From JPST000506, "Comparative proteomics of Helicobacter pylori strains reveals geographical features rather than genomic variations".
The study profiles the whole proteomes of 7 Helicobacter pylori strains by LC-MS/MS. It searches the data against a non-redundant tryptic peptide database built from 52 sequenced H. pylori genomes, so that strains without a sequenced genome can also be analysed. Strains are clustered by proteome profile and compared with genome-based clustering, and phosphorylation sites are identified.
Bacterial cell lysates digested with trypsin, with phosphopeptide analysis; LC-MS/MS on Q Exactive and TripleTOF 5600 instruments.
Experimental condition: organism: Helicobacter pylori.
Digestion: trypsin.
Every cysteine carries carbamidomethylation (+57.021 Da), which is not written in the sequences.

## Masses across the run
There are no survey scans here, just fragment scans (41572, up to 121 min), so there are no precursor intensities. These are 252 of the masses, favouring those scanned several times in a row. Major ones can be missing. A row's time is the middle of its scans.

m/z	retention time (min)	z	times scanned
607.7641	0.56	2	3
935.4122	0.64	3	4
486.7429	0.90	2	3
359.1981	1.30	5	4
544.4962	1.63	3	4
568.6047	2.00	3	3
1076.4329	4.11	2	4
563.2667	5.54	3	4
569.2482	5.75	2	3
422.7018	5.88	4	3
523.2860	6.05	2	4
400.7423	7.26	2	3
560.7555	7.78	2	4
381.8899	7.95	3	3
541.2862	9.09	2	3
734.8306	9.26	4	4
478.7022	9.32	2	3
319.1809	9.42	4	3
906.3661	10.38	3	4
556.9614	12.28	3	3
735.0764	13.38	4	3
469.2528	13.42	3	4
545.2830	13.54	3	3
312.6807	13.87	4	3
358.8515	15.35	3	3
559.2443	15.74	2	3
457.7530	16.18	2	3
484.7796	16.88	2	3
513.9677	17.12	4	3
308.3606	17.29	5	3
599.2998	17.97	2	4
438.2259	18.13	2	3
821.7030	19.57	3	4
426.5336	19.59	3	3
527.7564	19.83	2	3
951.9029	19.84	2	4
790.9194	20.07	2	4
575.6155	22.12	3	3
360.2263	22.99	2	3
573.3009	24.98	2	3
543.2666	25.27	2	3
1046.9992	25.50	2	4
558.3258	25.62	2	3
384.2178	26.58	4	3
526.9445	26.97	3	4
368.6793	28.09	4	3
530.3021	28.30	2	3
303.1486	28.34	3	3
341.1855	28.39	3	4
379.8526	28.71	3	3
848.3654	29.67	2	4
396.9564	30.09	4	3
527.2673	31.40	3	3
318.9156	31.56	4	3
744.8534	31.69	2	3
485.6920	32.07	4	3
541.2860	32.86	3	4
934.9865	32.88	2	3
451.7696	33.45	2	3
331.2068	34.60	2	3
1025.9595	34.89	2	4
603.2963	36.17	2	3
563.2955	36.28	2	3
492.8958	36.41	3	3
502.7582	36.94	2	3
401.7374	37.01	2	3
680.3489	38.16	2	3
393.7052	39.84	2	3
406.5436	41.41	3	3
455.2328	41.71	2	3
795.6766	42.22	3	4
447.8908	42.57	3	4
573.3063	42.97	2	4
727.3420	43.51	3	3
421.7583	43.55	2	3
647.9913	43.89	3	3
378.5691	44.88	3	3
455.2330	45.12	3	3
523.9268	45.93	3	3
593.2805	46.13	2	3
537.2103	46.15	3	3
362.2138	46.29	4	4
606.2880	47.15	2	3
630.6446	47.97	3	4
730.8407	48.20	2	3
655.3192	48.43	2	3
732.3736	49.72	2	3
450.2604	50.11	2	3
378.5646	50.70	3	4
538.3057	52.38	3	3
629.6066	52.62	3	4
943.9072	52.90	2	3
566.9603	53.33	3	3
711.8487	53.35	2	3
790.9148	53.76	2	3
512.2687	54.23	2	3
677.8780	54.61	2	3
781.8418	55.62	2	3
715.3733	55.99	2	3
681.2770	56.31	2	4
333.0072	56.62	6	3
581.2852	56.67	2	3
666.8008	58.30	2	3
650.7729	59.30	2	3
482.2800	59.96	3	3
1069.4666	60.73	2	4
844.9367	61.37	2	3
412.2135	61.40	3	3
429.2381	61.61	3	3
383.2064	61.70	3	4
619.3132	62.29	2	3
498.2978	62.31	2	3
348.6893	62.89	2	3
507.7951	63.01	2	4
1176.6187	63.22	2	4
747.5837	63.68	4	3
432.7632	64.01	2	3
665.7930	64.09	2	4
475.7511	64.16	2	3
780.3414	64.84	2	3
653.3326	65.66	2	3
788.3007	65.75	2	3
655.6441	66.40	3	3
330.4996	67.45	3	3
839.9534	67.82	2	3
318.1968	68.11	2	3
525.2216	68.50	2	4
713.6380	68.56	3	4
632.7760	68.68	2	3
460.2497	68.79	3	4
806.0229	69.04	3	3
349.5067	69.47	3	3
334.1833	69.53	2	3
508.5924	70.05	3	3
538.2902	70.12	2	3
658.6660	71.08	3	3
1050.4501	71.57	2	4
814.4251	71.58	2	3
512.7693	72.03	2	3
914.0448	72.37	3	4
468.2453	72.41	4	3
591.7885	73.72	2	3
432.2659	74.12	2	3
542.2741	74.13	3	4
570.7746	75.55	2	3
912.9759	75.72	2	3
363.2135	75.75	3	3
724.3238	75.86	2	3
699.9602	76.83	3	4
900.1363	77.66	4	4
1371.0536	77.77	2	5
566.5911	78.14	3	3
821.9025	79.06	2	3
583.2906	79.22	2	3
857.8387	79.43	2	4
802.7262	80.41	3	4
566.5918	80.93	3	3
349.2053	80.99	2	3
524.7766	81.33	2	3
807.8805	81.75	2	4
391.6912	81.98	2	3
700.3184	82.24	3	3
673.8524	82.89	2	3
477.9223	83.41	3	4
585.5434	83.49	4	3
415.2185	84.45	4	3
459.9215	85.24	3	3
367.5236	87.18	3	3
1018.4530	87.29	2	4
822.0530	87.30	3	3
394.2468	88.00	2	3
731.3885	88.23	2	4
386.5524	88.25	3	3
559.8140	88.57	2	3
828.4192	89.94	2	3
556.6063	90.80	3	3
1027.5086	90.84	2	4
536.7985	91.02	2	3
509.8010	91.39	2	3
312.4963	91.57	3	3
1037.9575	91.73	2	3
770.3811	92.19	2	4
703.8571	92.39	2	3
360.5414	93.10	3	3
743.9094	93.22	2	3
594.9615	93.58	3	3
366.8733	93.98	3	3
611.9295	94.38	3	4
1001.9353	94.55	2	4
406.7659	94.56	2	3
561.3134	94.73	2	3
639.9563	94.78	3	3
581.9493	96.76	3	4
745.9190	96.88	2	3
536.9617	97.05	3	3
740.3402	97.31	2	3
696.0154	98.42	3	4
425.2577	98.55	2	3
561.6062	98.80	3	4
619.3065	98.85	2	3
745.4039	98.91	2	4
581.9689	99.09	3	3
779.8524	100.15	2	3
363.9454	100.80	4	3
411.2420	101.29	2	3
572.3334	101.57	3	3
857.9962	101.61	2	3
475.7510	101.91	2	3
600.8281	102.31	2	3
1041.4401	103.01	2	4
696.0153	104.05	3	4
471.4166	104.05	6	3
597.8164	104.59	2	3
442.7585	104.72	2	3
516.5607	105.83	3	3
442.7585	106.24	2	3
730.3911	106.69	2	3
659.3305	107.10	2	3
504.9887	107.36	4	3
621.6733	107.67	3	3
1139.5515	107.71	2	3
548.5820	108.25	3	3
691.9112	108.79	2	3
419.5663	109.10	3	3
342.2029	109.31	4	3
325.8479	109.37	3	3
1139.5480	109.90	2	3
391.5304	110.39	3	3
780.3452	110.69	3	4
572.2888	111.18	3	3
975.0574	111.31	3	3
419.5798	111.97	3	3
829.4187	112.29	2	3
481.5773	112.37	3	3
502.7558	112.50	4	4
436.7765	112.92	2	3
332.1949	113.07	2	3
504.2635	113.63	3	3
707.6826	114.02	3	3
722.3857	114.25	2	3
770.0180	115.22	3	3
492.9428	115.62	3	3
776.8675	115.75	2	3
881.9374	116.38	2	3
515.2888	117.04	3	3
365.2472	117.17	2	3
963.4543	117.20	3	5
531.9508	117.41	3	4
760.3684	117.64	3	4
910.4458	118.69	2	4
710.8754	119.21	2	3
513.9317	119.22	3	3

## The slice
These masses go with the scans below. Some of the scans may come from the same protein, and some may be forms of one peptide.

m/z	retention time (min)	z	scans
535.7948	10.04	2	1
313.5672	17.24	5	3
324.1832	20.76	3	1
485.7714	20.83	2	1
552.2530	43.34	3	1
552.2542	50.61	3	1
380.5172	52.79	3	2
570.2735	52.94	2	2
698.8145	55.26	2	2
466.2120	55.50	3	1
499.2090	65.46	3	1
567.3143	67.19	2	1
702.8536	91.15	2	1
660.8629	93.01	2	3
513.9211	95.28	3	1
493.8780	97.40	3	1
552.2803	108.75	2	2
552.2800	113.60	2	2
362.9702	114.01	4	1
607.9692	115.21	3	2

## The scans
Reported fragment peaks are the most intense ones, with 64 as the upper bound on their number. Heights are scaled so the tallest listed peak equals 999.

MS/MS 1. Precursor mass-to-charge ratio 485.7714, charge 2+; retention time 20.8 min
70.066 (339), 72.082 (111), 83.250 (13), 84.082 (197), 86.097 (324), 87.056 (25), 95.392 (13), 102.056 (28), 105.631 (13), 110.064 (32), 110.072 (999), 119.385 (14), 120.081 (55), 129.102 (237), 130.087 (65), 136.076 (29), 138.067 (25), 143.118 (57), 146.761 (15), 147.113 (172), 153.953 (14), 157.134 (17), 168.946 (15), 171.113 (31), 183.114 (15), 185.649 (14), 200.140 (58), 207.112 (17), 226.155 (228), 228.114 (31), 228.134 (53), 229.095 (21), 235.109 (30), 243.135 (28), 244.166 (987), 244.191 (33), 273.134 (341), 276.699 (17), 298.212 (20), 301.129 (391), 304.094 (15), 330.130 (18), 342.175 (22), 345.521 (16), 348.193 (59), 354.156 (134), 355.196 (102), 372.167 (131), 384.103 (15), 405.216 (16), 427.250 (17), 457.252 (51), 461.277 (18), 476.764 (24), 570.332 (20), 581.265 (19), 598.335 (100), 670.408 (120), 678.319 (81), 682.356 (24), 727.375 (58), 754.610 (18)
Rank 1: HYAILEPK, 50% / HYALLEPK, 50%
From: Phosphoesterase (B0X41_04485, A0AB36KBR1)
Matched peaks, taking the likeliest candidate: {"70.07": "P immonium", "84.08": "K-NH3 immonium", "86.10": "L/I immonium", "102.06": "E immonium", "110.07": "H immonium", "129.10": "y(1)-H2O", "130.09": "y(1)-NH3", "136.08": "Y immonium", "147.11": "y(1)", "207.11": "internal YA-CO", "226.16": "y(2)-H2O", "235.11": "internal YA", "243.14": "internal LE", "244.17": "y(2)", "273.13": "a(2)", "298.21": "internal AIL", "301.13": "b(2)", "348.19": "internal YAI", "354.16": "b(3)-H2O", "355.20": "y(3)-H2O", "372.17": "b(3)", "461.28": "internal YAIL", "476.76": "p-H2O 2+", "598.34": "b(5)", "670.41": "y(6)", "727.38": "b(6)"}

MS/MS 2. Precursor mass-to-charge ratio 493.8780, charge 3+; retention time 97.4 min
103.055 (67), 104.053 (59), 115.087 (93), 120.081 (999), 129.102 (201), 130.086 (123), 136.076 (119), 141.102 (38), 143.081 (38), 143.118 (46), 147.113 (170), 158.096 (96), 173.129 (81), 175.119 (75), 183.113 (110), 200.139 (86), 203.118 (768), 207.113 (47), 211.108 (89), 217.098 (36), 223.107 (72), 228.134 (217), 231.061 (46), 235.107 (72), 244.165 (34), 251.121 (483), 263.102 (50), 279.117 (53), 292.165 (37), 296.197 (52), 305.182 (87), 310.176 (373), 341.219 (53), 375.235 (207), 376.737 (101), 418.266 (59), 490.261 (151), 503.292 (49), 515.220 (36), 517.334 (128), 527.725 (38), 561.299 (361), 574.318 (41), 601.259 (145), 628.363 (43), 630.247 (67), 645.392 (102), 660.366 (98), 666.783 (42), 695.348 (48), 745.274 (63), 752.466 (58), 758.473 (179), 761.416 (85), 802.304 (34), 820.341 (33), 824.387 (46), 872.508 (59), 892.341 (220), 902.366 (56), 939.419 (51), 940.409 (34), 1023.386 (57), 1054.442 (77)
Rank 1: FMFDDENRDYK, 99%
From: Phosphoesterase (B0X41_04485, A0AB36KBR1)
Matched peaks: {"104.05": "M immonium", "120.08": "F immonium", "129.10": "y(1)-H2O", "130.09": "y(1)-NH3", "136.08": "Y immonium", "147.11": "y(1)", "251.12": "a(2)", "279.12": "b(2)", "292.17": "y(2)-H2O", "310.18": "y(2)", "515.22": "internal DENR", "527.73": "y(8) 2+", "601.26": "y(9) 2+", "666.78": "y(10) 2+", "695.35": "y(5)", "824.39": "y(6)", "939.42": "y(7)", "1054.44": "y(8)"}
Another precursor seems to contribute: LNIQVISAK (2+), giving b(2) 228.13, y(3) 305.18, b(3) 341.22, y(4) 418.27, y(5) 517.33, y(6) 645.39, y(7) 758.47

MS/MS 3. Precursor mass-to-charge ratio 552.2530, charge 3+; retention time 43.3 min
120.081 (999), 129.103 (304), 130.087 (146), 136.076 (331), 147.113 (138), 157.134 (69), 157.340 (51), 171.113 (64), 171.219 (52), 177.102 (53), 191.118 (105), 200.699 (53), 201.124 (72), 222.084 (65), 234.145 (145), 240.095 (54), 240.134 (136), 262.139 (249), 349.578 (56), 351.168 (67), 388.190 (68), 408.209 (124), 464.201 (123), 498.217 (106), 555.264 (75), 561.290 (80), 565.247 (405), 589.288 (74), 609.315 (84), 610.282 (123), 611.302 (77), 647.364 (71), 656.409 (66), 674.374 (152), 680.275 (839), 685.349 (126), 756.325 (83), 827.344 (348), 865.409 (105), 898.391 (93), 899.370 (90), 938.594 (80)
Rank 1: EKEELQAFN(deam)TSDDK, 99%
From: Small ribosomal subunit protein bS1 (rpsA, P56008)
Matched peaks: {"120.08": "F immonium", "129.10": "y(1)-H2O", "130.09": "y(1)-NH3", "147.11": "y(1)", "240.13": "b(2)-H2O", "262.14": "y(2)", "464.20": "y(4)", "498.22": "b(4)-H2O", "565.25": "y(5)", "611.30": "b(5)-H2O", "680.28": "y(6)", "827.34": "y(7)", "898.39": "y(8)"}

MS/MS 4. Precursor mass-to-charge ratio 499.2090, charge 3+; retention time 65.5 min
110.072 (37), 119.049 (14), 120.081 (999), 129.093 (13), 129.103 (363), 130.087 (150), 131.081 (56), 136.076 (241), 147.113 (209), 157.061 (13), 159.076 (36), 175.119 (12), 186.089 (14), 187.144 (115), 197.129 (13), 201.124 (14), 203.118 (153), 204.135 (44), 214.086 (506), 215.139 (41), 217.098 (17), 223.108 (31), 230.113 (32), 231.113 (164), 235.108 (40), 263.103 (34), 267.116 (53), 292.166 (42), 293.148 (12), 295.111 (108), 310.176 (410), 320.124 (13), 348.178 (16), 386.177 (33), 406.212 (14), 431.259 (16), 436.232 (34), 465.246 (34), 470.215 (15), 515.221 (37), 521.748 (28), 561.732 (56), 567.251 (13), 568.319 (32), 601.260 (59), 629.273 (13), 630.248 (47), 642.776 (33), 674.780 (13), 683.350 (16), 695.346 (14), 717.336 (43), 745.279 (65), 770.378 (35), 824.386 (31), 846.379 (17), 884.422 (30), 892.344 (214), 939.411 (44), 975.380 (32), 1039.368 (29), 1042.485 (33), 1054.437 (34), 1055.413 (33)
Compared with scan 2, this peptide measures about 15.99 Da heavier. The peaks in common include scan 2's y(1), y(2), y(5), y(6), y(7), y(8) and y(9) 2+. Moved by the same mass, divided by the ion's charge: scan 2's b(2) to 295.11, y(10) 2+ to 674.78.
Rank 1: FM(ox)FDDENRDYK, 99%
From: Phosphoesterase (B0X41_04485, A0AB36KBR1)
Matched peaks: {"120.08": "F immonium", "129.10": "y(1)-H2O", "130.09": "y(1)-NH3", "136.08": "Y immonium", "147.11": "y(1)", "231.11": "b(2)-CH4SO", "235.11": "internal FD-CO", "263.10": "internal FD", "267.12": "a(2)", "292.17": "y(2)-H2O", "293.15": "y(2)-NH3", "295.11": "b(2)", "310.18": "y(2)", "348.18": "y(5) 2+", "386.18": "internal NRD", "470.22": "y(7) 2+", "515.22": "internal DENR", "601.26": "y(9) 2+", "642.78": "y(10)-CH4SO 2+", "674.78": "y(10) 2+", "695.35": "y(5)", "824.39": "y(6)", "939.41": "y(7)", "1054.44": "y(8)"}
Another precursor seems to contribute: KVGGKEEITQVATISANSDHNIGK (5+), giving y(2) 204.14, y(4) 431.26, y(5) 568.32, y(6) 683.35, y(7) 770.38, y(8) 884.42, y(10) 1042.49

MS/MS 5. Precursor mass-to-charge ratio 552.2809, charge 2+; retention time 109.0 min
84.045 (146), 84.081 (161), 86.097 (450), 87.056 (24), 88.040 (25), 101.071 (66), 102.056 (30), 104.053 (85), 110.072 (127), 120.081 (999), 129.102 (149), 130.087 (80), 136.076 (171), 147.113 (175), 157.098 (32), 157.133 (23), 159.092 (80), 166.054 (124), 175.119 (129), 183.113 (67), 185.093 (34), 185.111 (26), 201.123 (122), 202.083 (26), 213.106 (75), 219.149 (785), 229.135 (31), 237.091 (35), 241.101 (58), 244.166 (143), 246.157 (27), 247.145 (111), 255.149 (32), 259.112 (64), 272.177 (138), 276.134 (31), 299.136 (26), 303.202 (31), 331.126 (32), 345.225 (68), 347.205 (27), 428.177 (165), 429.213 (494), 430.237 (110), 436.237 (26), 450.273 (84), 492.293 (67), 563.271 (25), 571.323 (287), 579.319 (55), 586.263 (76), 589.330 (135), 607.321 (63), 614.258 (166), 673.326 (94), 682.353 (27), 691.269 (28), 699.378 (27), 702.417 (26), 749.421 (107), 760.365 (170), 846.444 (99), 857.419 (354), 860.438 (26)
Rank 1: VFPSNEWPK, 99%
From: DUF1882 domain-containing protein (CV728_06685, A0A0J8H3Y7)
Matched peaks: {"84.05": "E-H2O immonium", "84.08": "K-NH3 immonium", "87.06": "N immonium", "102.06": "E immonium", "120.08": "F immonium", "129.10": "y(1)-H2O", "130.09": "y(1)-NH3", "147.11": "y(1)", "157.10": "internal PS-CO", "159.09": "W immonium", "185.09": "internal PS", "202.08": "internal SN", "219.15": "a(2)", "229.14": "b(2)-H2O", "244.17": "y(2)", "247.15": "b(2)", "299.14": "internal PSN", "331.13": "internal SNE", "428.18": "internal PSNE", "429.21": "y(7) 2+", "614.26": "internal PSNEW", "673.33": "y(5)", "760.37": "y(6)", "857.42": "y(7)"}

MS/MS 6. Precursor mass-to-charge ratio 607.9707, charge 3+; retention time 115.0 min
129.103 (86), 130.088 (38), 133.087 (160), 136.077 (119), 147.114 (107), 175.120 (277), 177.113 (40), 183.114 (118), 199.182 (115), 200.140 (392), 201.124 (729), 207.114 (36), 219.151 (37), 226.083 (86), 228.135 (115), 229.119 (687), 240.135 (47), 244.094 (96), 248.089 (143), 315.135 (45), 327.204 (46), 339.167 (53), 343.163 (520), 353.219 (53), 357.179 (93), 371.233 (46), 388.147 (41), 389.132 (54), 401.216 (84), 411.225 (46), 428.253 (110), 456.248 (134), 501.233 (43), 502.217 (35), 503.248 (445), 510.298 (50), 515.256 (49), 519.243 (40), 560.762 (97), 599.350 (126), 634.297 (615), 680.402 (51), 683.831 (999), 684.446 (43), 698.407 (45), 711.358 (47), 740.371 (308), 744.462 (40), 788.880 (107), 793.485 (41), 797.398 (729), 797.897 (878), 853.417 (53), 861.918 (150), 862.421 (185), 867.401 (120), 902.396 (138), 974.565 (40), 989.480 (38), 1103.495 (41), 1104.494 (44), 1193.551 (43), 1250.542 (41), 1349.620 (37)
Rank 1: VENIVFDYNGRNPER, 99%
From: DUF1882 domain-containing protein (CV728_06685, A0A0J8H3Y7)
Matched peaks: {"136.08": "Y immonium", "175.12": "y(1)", "200.14": "internal NI-CO", "201.12": "a(2)", "226.08": "internal EN-H2O", "228.14": "internal NI", "229.12": "b(2)", "244.09": "internal EN", "327.20": "internal NIV", "339.17": "internal ENI-H2O", "343.16": "b(3)", "357.18": "internal ENI", "401.22": "y(3)", "428.25": "a(4)", "456.25": "b(4)", "503.25": "y(8) 2+", "515.26": "y(4)", "560.76": "y(9) 2+", "634.30": "y(10) 2+", "683.83": "y(11) 2+", "740.37": "y(12) 2+", "788.88": "y(13)-NH3 2+", "797.40": "y(13) 2+", "797.90": "y(13) 2+ isotope", "861.92": "y(14) 2+", "862.42": "y(14) 2+ isotope", "1103.50": "y(9)-NH3", "1104.49": "y(9)-NH3 isotope", "1349.62": "y(11)-NH3"}

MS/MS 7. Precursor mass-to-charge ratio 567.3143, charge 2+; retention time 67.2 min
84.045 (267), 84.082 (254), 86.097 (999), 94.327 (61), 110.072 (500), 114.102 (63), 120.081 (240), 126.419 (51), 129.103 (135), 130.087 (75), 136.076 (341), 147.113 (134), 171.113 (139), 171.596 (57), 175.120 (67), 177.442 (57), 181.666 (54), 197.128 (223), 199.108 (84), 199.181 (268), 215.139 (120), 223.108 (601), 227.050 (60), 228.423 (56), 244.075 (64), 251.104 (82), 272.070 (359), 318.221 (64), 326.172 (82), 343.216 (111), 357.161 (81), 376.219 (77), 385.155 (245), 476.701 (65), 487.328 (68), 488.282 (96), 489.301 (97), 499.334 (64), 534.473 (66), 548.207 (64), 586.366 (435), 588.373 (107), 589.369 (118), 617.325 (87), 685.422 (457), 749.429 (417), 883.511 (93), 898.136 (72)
Rank 1: SYPTPVLTAGK, 99%
From: Restriction endonuclease subunit S (HG562_02990, A0AAE7TSI9)
Matched peaks: {"84.08": "K-NH3 immonium", "86.10": "L/I immonium", "129.10": "y(1)-H2O", "130.09": "y(1)-NH3", "136.08": "Y immonium", "147.11": "y(1)", "223.11": "a(2)", "251.10": "b(2)", "343.22": "y(7) 2+", "376.22": "y(4)", "489.30": "y(5)", "588.37": "y(6)", "685.42": "y(7)", "883.51": "y(9)"}

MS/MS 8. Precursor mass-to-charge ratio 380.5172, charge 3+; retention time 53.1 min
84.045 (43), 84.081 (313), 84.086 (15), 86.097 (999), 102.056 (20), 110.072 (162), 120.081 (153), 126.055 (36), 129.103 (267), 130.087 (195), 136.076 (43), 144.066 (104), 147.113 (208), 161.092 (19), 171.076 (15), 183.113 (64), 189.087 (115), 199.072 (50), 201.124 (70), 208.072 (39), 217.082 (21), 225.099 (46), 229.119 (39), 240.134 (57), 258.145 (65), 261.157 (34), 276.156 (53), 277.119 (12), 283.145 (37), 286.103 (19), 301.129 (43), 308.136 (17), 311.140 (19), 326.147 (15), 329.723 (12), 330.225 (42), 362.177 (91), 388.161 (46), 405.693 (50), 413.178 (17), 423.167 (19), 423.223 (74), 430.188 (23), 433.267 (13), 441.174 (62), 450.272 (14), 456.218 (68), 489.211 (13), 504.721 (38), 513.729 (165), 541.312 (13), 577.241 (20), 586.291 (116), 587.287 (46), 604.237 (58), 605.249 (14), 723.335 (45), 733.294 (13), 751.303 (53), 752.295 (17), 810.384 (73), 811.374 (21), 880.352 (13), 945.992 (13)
Rank 1: IDTSHYFEK, 99%
From: DUF1882 domain-containing protein (CV728_06685, A0A0J8H3Y7)
Matched peaks: {"84.05": "E-H2O immonium", "84.08": "K-NH3 immonium", "86.10": "L/I immonium", "102.06": "E immonium", "110.07": "H immonium", "120.08": "F immonium", "129.10": "y(1)-H2O", "130.09": "y(1)-NH3", "136.08": "Y immonium", "147.11": "y(1)", "161.09": "internal TS-CO", "171.08": "internal TS-H2O", "189.09": "internal TS", "199.07": "internal DT-H2O", "201.12": "a(2)", "217.08": "internal DT", "225.10": "internal SH", "229.12": "b(2)", "258.15": "y(2)-H2O", "276.16": "y(2)", "277.12": "internal FE", "283.15": "internal YF-CO", "301.13": "internal HY", "308.14": "internal TSH-H2O", "311.14": "internal YF", "326.15": "internal TSH", "362.18": "y(5) 2+", "388.16": "internal SHY", "405.69": "y(6) 2+", "423.22": "y(3)", "441.17": "internal DTSH", "456.22": "y(7) 2+", "489.21": "internal TSHY", "504.72": "y(8)-H2O 2+", "513.73": "y(8) 2+", "577.24": "internal HYFE", "586.29": "y(4)", "723.34": "y(5)", "810.38": "y(6)"}

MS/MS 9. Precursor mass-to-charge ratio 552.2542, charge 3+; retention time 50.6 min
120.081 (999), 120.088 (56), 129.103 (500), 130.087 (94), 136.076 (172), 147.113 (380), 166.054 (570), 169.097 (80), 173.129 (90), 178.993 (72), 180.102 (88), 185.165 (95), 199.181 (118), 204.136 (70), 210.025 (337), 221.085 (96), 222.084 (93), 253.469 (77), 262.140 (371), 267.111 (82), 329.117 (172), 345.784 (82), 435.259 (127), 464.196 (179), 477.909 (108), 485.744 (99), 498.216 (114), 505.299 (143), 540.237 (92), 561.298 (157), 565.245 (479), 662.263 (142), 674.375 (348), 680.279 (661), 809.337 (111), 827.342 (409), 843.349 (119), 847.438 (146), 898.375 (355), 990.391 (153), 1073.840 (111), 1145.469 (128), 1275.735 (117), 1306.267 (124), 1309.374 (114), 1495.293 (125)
Same precursor as scan 3, but 7 min later. Shared peaks include that scan's y(1), y(2), y(4), y(5), y(6), y(7) and y(8).
Rank 1: EKEELQAFN(deam)TSDDK, 99%
From: Small ribosomal subunit protein bS1 (rpsA, P56008)
Matched peaks: {"120.08": "F immonium", "129.10": "y(1)-H2O", "130.09": "y(1)-NH3", "147.11": "y(1)", "262.14": "y(2)", "464.20": "y(4)", "498.22": "b(4)-H2O", "565.25": "y(5)", "662.26": "y(6)-H2O", "680.28": "y(6)", "809.34": "y(7)-H2O", "827.34": "y(7)", "898.38": "y(8)"}

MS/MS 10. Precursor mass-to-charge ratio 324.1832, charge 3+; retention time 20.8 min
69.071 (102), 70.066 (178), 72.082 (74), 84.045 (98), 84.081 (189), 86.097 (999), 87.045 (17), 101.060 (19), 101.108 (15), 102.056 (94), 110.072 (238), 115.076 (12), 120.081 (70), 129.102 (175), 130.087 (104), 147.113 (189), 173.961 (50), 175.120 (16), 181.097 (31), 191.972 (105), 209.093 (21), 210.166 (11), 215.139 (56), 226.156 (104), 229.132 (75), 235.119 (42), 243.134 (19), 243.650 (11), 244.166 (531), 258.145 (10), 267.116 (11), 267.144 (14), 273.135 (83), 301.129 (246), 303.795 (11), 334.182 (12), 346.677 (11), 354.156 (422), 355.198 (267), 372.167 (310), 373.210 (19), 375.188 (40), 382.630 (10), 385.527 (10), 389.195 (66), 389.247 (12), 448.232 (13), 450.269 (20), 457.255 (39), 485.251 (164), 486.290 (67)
Rank 1: HYAILEPK, 50% / HYALLEPK, 50%
From: Phosphoesterase (B0X41_04485, A0AB36KBR1)
Matched peaks, taking the likeliest candidate: {"70.07": "P immonium", "84.05": "E-H2O immonium", "84.08": "K-NH3 immonium", "86.10": "L/I immonium", "101.11": "K immonium", "102.06": "E immonium", "110.07": "H immonium", "129.10": "y(1)-H2O", "130.09": "y(1)-NH3", "147.11": "y(1)", "215.14": "internal LE-CO", "226.16": "y(2)-H2O", "243.13": "internal LE", "243.65": "y(4) 2+", "244.17": "y(2)", "273.14": "a(2)", "301.13": "b(2)", "354.16": "b(3)-H2O", "355.20": "y(3)-H2O", "372.17": "b(3)", "373.21": "y(3)", "457.26": "a(4)", "485.25": "b(4)", "486.29": "y(4)"}

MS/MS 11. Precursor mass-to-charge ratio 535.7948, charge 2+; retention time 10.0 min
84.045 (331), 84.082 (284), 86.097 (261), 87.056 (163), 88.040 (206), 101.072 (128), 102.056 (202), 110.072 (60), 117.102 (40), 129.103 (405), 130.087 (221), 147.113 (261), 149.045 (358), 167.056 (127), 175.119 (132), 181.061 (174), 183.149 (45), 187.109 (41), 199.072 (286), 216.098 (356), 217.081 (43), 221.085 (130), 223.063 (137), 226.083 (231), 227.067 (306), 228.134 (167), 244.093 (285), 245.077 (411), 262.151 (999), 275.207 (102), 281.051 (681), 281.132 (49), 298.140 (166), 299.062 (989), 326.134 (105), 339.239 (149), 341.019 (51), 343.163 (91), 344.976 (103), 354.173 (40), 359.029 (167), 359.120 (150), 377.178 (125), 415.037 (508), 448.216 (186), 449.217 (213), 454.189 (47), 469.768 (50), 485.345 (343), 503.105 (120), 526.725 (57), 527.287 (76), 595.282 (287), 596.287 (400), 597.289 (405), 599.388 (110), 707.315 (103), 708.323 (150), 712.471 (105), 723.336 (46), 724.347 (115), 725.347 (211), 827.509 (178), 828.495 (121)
Rank 1: NEDLNPLKK, 99%
From: Small ribosomal subunit protein bS1 (rpsA, P56008)
Matched peaks: {"84.05": "E-H2O immonium", "84.08": "K-NH3 immonium", "86.10": "L/I immonium", "87.06": "a(1)", "88.04": "D immonium", "102.06": "E immonium", "129.10": "y(1)-H2O", "130.09": "y(1)-NH3", "147.11": "y(1)", "216.10": "a(2)", "226.08": "b(2)-H2O", "227.07": "b(2)-NH3", "244.09": "b(2)", "275.21": "y(2)", "339.24": "internal PLK", "343.16": "internal DLN", "359.12": "b(3)", "454.19": "b(4)-H2O", "469.77": "y(8)-H2O 2+", "485.35": "y(4)", "527.29": "p-NH3 2+", "599.39": "y(5)", "712.47": "y(6)"}

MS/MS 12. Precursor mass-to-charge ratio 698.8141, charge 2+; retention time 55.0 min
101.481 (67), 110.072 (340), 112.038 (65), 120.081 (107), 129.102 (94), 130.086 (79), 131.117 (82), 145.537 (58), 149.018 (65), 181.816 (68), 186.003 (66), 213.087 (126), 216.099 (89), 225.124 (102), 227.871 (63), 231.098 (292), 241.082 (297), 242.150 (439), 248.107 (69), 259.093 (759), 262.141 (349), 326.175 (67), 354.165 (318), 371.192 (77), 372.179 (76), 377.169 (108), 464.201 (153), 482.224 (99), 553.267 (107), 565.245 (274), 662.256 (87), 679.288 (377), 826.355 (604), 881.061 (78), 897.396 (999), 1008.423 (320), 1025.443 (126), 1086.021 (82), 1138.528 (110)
Against scan 3, the neutral mass is about 258.12 Da lighter. Shared peaks include scan 3's y(2), y(4) and y(5).
Rank 1: EELQAFNTSDDK, 99%
From: Small ribosomal subunit protein bS1 (rpsA, P56008)
Matched peaks: {"120.08": "F immonium", "129.10": "y(1)-H2O", "130.09": "y(1)-NH3", "216.10": "internal NT", "231.10": "a(2)", "241.08": "b(2)-H2O", "242.15": "internal LQ", "259.09": "b(2)", "262.14": "y(2)", "354.17": "b(3)-H2O", "371.19": "internal ELQ", "372.18": "b(3)", "377.17": "y(3)", "464.20": "y(4)", "482.22": "b(4)-H2O", "553.27": "b(5)-H2O", "565.25": "y(5)", "662.26": "y(6)-NH3", "679.29": "y(6)", "826.36": "y(7)", "897.40": "y(8)", "1008.42": "y(9)-NH3", "1025.44": "y(9)", "1138.53": "y(10)"}

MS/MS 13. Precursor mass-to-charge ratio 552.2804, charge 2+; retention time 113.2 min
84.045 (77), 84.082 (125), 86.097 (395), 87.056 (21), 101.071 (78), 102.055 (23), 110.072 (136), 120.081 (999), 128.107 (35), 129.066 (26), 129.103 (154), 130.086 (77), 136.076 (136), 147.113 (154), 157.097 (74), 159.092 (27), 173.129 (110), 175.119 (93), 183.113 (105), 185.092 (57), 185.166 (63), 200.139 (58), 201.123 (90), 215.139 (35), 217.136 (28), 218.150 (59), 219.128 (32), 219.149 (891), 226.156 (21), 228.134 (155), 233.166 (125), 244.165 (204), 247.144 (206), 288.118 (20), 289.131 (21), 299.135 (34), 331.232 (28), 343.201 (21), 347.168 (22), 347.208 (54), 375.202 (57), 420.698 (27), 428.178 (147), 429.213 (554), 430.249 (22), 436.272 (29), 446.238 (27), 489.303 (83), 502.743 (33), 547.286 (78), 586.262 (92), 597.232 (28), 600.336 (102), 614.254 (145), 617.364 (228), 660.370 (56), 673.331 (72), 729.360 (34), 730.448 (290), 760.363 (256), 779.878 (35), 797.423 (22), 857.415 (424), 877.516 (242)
Same precursor as scan 5, but 4 min later. Recurring here: that scan's b(2), y(1), y(2), y(5), y(6), y(7) and y(7) 2+.
Rank 1: VFPSNEWPK, 99%
From: DUF1882 domain-containing protein (CV728_06685, A0A0J8H3Y7)
Matched peaks: {"84.05": "E-H2O immonium", "84.08": "K-NH3 immonium", "87.06": "N immonium", "102.06": "E immonium", "120.08": "F immonium", "129.10": "y(1)-H2O", "130.09": "y(1)-NH3", "147.11": "y(1)", "157.10": "internal PS-CO", "159.09": "W immonium", "185.09": "internal PS", "219.15": "a(2)", "226.16": "y(2)-H2O", "244.17": "y(2)", "247.14": "b(2)", "299.14": "internal PSN", "420.70": "y(7)-NH3 2+", "428.18": "internal PSNE", "429.21": "y(7) 2+", "430.25": "y(3)", "502.74": "y(8) 2+", "614.25": "internal PSNEW", "673.33": "y(5)", "760.36": "y(6)", "857.42": "y(7)"}
Another precursor seems to contribute: GAVFIQASLAK (2+), giving b(2) 129.07, y(2) 218.15, b(3) 228.13, y(3) 331.23, b(4) 375.20, y(5) 489.30, y(6) 617.36, y(7) 730.45, y(8) 877.52

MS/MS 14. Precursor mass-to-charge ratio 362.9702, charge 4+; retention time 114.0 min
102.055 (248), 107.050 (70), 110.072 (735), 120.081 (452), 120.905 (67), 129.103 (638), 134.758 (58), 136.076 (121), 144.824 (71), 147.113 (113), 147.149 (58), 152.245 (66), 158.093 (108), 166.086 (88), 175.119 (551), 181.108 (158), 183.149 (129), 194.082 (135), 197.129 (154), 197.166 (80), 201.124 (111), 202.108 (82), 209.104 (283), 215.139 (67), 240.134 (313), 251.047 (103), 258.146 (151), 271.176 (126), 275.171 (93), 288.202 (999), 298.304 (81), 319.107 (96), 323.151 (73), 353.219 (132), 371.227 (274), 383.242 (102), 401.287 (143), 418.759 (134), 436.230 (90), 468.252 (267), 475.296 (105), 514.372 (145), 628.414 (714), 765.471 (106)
Rank 1: KEIEIAHNLILR, 99%
From: DUF1882 domain-containing protein (CV728_06685, A0A0J8H3Y7)
Matched peaks: {"102.06": "E immonium", "110.07": "H immonium", "158.09": "y(1)-NH3", "175.12": "y(1)", "181.11": "internal AH-CO", "209.10": "internal AH", "240.13": "b(2)-H2O", "258.15": "b(2)", "271.18": "y(2)-NH3", "288.20": "y(2)", "353.22": "b(3)-H2O", "371.23": "b(3)", "383.24": "y(6) 2+", "401.29": "y(3)", "418.76": "y(7) 2+", "436.23": "internal IAHN", "468.25": "b(8) 2+", "475.30": "y(8) 2+", "514.37": "y(4)", "628.41": "y(5)", "765.47": "y(6)"}

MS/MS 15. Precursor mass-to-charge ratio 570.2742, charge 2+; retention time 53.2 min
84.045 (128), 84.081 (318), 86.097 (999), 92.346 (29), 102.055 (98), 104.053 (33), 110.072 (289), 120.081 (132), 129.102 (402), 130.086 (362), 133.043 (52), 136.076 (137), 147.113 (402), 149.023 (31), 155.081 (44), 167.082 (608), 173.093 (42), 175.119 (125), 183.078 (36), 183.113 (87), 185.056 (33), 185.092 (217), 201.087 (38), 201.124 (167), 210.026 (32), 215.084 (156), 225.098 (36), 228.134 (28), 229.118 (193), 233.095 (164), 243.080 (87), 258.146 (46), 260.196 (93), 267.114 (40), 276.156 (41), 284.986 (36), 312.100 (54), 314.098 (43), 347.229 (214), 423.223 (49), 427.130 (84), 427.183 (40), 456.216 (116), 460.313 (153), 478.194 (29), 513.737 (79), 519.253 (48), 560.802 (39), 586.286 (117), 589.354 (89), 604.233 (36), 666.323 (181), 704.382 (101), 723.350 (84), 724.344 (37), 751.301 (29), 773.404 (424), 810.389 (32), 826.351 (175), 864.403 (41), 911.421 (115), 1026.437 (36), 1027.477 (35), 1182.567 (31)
Same neutral mass as scan 8, in a different charge state and at about the same time. Recurring here: that scan's y(1), y(2), y(3), y(4), y(5), y(6), y(7) 2+ and y(8) 2+.
Rank 1: IDTSHYFEK, 99%
From: DUF1882 domain-containing protein (CV728_06685, A0A0J8H3Y7)
Matched peaks: {"84.05": "E-H2O immonium", "84.08": "K-NH3 immonium", "86.10": "L/I immonium", "102.06": "E immonium", "110.07": "H immonium", "120.08": "F immonium", "129.10": "y(1)-H2O", "130.09": "y(1)-NH3", "136.08": "Y immonium", "147.11": "y(1)", "201.12": "a(2)", "225.10": "internal SH", "229.12": "b(2)", "258.15": "y(2)-H2O", "276.16": "y(2)", "423.22": "y(3)", "456.22": "y(7) 2+", "513.74": "y(8) 2+", "586.29": "y(4)", "723.35": "y(5)", "810.39": "y(6)", "864.40": "b(7)", "911.42": "y(7)", "1026.44": "y(8)"}

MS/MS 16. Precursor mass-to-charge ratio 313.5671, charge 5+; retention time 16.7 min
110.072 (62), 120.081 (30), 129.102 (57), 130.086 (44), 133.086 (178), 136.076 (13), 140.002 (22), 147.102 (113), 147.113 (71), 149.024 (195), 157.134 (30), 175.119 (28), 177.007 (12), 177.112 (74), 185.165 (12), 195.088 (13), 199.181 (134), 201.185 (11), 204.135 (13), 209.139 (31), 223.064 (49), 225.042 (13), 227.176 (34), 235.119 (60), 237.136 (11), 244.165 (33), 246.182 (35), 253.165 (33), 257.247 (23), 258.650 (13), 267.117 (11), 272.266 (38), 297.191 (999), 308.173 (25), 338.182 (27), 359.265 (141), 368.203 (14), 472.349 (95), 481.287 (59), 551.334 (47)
Rank 1: KPQDRAQASFCKK, 30% / something else, 70%
From: a variant or close relative of Methionyl-tRNA formyltransferase (fmt, A0A1Q9JC29), if the peptide is right
Matched peaks: {"120.08": "F immonium", "129.10": "y(1)-H2O", "130.09": "y(1)-NH3", "147.11": "y(1)", "235.12": "b(4) 2+"}

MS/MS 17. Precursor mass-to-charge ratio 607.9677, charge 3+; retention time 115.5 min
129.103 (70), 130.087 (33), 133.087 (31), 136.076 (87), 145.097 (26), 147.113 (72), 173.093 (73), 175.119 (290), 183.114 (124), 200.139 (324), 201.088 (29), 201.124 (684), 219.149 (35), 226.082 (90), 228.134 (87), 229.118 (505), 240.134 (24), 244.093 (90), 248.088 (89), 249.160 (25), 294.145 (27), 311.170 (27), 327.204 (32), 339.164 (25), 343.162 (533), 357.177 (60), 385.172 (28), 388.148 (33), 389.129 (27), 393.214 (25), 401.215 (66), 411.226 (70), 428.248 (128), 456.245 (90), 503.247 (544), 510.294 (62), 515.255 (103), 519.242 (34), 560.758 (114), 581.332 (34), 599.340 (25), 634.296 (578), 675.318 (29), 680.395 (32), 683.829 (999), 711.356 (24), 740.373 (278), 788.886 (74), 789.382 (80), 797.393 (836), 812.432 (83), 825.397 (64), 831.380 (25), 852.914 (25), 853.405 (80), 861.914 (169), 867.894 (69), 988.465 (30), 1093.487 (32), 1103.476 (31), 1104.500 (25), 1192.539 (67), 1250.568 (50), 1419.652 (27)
The same precursor as scan 6. Recurring here: that scan's y(4), y(8) 2+, y(9) 2+, y(10) 2+, y(11) 2+, y(12) 2+, y(13) 2+ and y(14) 2+.
Rank 1: VENIVFDYNGRNPER, 99%
From: DUF1882 domain-containing protein (CV728_06685, A0A0J8H3Y7)
Matched peaks: {"136.08": "Y immonium", "175.12": "y(1)", "200.14": "internal NI-CO", "201.12": "a(2)", "226.08": "internal EN-H2O", "228.13": "internal NI", "229.12": "b(2)", "244.09": "internal EN", "327.20": "internal NIV", "339.16": "internal ENI-H2O", "343.16": "b(3)", "357.18": "internal ENI", "401.22": "y(3)", "428.25": "a(4)", "456.25": "b(4)", "503.25": "y(8) 2+", "515.26": "y(4)", "560.76": "y(9) 2+", "634.30": "y(10) 2+", "675.32": "y(11)-NH3 2+", "683.83": "y(11) 2+", "740.37": "y(12) 2+", "788.89": "y(13)-NH3 2+", "789.38": "y(13)-NH3 2+ isotope", "797.39": "y(13) 2+", "825.40": "y(7)-NH3", "852.91": "y(14)-H2O 2+", "853.41": "y(14)-NH3 2+", "861.91": "y(14) 2+", "988.47": "y(8)-NH3"}

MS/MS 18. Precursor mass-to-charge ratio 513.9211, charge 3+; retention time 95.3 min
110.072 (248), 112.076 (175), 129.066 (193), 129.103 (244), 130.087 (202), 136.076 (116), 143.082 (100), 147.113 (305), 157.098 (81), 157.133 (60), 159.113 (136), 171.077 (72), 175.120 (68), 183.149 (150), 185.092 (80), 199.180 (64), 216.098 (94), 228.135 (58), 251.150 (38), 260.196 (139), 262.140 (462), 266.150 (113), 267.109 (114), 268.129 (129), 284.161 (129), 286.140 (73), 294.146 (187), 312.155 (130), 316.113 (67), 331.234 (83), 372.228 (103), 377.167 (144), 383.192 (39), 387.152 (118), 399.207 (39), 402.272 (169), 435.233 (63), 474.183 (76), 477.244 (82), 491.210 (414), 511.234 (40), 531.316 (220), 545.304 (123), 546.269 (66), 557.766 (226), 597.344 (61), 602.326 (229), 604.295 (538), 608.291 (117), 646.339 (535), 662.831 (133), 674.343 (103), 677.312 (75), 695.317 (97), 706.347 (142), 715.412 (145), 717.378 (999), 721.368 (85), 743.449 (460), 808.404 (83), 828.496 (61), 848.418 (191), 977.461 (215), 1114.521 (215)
Rank 1: GASPIHEMILNDDK, 99%
From: Methionyl-tRNA formyltransferase (fmt, A0A1Q9JC29)
Matched peaks: {"110.07": "H immonium", "129.07": "b(2)", "129.10": "y(1)-H2O", "130.09": "y(1)-NH3", "147.11": "y(1)", "157.10": "internal SP-CO", "185.09": "internal SP", "216.10": "b(3)", "228.14": "internal LN", "251.15": "internal IH", "262.14": "y(2)", "267.11": "internal HE", "377.17": "y(3)", "435.23": "internal SPIH", "474.18": "y(4)-NH3", "477.24": "internal PIHE", "491.21": "y(4)", "511.23": "internal IHEM", "557.77": "y(9) 2+", "604.30": "y(5)", "608.29": "internal PIHEM", "662.83": "y(11) 2+", "706.35": "y(12) 2+", "717.38": "y(6)", "721.37": "internal PIHEMI", "848.42": "y(7)", "977.46": "y(8)", "1114.52": "y(9)"}

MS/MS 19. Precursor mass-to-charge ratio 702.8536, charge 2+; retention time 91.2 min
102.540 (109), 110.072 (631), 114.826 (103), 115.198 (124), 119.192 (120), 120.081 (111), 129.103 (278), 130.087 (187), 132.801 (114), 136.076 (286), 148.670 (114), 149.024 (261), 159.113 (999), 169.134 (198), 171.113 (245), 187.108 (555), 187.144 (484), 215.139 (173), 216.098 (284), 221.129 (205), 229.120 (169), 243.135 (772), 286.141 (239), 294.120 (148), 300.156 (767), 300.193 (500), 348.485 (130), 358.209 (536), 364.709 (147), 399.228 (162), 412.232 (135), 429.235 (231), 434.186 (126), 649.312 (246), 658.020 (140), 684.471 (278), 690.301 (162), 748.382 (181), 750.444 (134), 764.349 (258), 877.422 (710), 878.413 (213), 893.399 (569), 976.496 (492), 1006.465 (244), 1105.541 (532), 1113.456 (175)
Rank 1: LGEVLEYDQPNK, 99%
From: Restriction endonuclease subunit S (HG562_02990, A0AAE7TSI9)
Matched peaks: {"129.10": "y(1)-H2O", "130.09": "y(1)-NH3", "136.08": "Y immonium", "171.11": "b(2)", "286.14": "internal GEV", "300.16": "b(3)", "358.21": "y(3)", "399.23": "b(4)", "764.35": "y(6)", "893.40": "y(7)", "1006.47": "y(8)", "1105.54": "y(9)"}
Another precursor seems to contribute: SVIEVEVSENTAK (2+), giving b(2) 187.11, b(3) 300.19, b(4) 429.24, y(6) 649.31, y(7) 748.38, y(8) 877.42, y(9) 976.50

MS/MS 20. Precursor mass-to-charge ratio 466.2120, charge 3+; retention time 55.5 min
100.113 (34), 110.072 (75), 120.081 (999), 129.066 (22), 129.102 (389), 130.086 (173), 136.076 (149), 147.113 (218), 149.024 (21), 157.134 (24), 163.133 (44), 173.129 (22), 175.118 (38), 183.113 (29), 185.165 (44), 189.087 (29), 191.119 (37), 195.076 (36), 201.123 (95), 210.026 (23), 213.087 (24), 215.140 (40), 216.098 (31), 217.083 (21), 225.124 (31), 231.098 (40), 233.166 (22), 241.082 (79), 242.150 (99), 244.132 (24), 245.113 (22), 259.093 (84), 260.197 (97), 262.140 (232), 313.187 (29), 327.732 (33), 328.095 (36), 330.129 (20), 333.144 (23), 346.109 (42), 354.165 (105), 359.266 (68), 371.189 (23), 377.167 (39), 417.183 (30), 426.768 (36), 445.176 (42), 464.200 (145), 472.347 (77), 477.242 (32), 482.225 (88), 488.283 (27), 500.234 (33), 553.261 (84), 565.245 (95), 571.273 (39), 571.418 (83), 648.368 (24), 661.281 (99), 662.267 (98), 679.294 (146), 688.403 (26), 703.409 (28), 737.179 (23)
The same neutral mass as scan 12, at another charge. Shared peaks include scan 12's b(2), y(2), y(3), y(4), y(5) and y(6).
Rank 1: EELQAFNTSDDK, 99%
From: Small ribosomal subunit protein bS1 (rpsA, P56008)
Matched peaks: {"120.08": "F immonium", "129.10": "y(1)-H2O", "130.09": "y(1)-NH3", "147.11": "y(1)", "189.09": "y(3) 2+", "216.10": "internal NT", "231.10": "a(2)", "241.08": "b(2)-H2O", "242.15": "internal LQ", "244.13": "y(2)-H2O", "245.11": "y(2)-NH3", "259.09": "b(2)", "262.14": "y(2)", "313.19": "internal LQA", "354.17": "b(3)-H2O", "377.17": "y(3)", "464.20": "y(4)", "482.23": "b(4)-H2O", "500.23": "b(4)", "553.26": "b(5)-H2O", "565.25": "y(5)", "571.27": "b(5)", "661.28": "y(6)-H2O", "662.27": "y(6)-NH3", "679.29": "y(6)"}

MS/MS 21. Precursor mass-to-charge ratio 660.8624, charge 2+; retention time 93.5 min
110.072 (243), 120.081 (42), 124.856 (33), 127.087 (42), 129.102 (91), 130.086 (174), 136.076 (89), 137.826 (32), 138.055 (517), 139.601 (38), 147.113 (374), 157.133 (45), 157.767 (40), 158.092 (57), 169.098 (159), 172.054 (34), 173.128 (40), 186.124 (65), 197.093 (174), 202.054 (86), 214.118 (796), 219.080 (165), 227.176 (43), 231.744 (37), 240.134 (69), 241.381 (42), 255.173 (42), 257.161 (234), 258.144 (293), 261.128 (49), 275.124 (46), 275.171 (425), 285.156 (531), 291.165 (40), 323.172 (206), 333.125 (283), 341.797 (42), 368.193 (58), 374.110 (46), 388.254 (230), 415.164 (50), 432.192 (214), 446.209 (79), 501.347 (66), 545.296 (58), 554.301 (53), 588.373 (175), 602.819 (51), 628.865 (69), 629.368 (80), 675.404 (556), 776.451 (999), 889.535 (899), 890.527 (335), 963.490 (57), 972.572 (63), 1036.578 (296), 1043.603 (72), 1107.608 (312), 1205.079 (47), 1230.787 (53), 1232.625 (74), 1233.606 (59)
Rank 1: VNAM(ox)LTSSLIQK, 99%
From: DUF1882 domain-containing protein (CV728_06685, A0A0J8H3Y7)
Matched peaks: {"129.10": "y(1)-H2O", "130.09": "y(1)-NH3", "147.11": "y(1)", "186.12": "a(2)", "197.09": "b(2)-NH3", "214.12": "b(2)", "219.08": "internal AM(ox)", "227.18": "internal LI", "257.16": "a(3)", "258.14": "y(2)-NH3", "261.13": "internal M(ox)L", "275.17": "y(2)", "285.16": "b(3)", "333.13": "internal NAM(ox)", "368.19": "b(4)-CH4SO", "388.25": "y(3)", "415.16": "b(4)-NH3", "432.19": "b(4)", "446.21": "internal NAM(ox)L", "588.37": "y(5)", "602.82": "y(11)-NH3 2+", "628.87": "p-CH4SO 2+", "629.37": "p-CH4SO 2+ isotope", "675.40": "y(6)", "776.45": "y(7)", "889.54": "y(8)", "972.57": "y(9)-CH4SO", "1036.58": "y(9)", "1043.60": "y(10)-CH4SO", "1107.61": "y(10)"}

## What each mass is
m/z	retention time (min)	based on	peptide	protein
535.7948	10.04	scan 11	NEDLNPLKK	rpsA
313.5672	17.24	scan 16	KPQDRAQASFCKK (only a guess)	a variant or close relative of fmt, if the peptide is right
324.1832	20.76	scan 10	HYAILEPK (I or L uncertain)	Phosphoesterase (A0AB36KBR1)
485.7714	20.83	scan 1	HYAILEPK (I or L uncertain)	Phosphoesterase (A0AB36KBR1)
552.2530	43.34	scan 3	EKEELQAFN(deam)TSDDK	rpsA
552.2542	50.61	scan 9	EKEELQAFN(deam)TSDDK	rpsA
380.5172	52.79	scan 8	IDTSHYFEK	DUF1882 domain-containing protein (A0A0J8H3Y7)
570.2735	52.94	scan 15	IDTSHYFEK	DUF1882 domain-containing protein (A0A0J8H3Y7)
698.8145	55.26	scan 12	EELQAFNTSDDK	rpsA
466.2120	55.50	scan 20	EELQAFNTSDDK	rpsA
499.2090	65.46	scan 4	FM(ox)FDDENRDYK	Phosphoesterase (A0AB36KBR1)
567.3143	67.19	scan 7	SYPTPVLTAGK	Restriction endonuclease subunit S (A0AAE7TSI9)
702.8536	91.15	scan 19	LGEVLEYDQPNK	Restriction endonuclease subunit S (A0AAE7TSI9)
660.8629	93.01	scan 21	VNAM(ox)LTSSLIQK	DUF1882 domain-containing protein (A0A0J8H3Y7)
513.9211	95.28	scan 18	GASPIHEMILNDDK	fmt
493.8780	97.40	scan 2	FMFDDENRDYK	Phosphoesterase (A0AB36KBR1)
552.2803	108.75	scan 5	VFPSNEWPK	DUF1882 domain-containing protein (A0A0J8H3Y7)
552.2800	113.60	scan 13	VFPSNEWPK	DUF1882 domain-containing protein (A0A0J8H3Y7)
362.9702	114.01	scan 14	KEIEIAHNLILR	DUF1882 domain-containing protein (A0A0J8H3Y7)
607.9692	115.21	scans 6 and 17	VENIVFDYNGRNPER	DUF1882 domain-containing protein (A0A0J8H3Y7)

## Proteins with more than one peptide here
- Scans 1, 2, 4 and 10: 2 peptides of Phosphoesterase (B0X41_04485, A0AB36KBR1). These scans cover residues 129-136 and 180-190 of its 348 residues.
- Scans 3, 9, 11, 12 and 20: 3 peptides of Small ribosomal subunit protein bS1 (rpsA, P56008). These scans cover residues 489-497 and 532-545 of its 556 residues.
- Scans 5, 6, 8, 13, 14, 15, 17 and 21: 5 peptides of DUF1882 domain-containing protein (CV728_06685, A0A0J8H3Y7). These scans cover residues 11-19, 41-52, 56-67, 71-85 and 148-156 of its 180 residues.
- Scans 7 and 19: 2 peptides of Restriction endonuclease subunit S (HG562_02990, A0AAE7TSI9). These scans cover residues 225-236 and 247-257 of its 408 residues.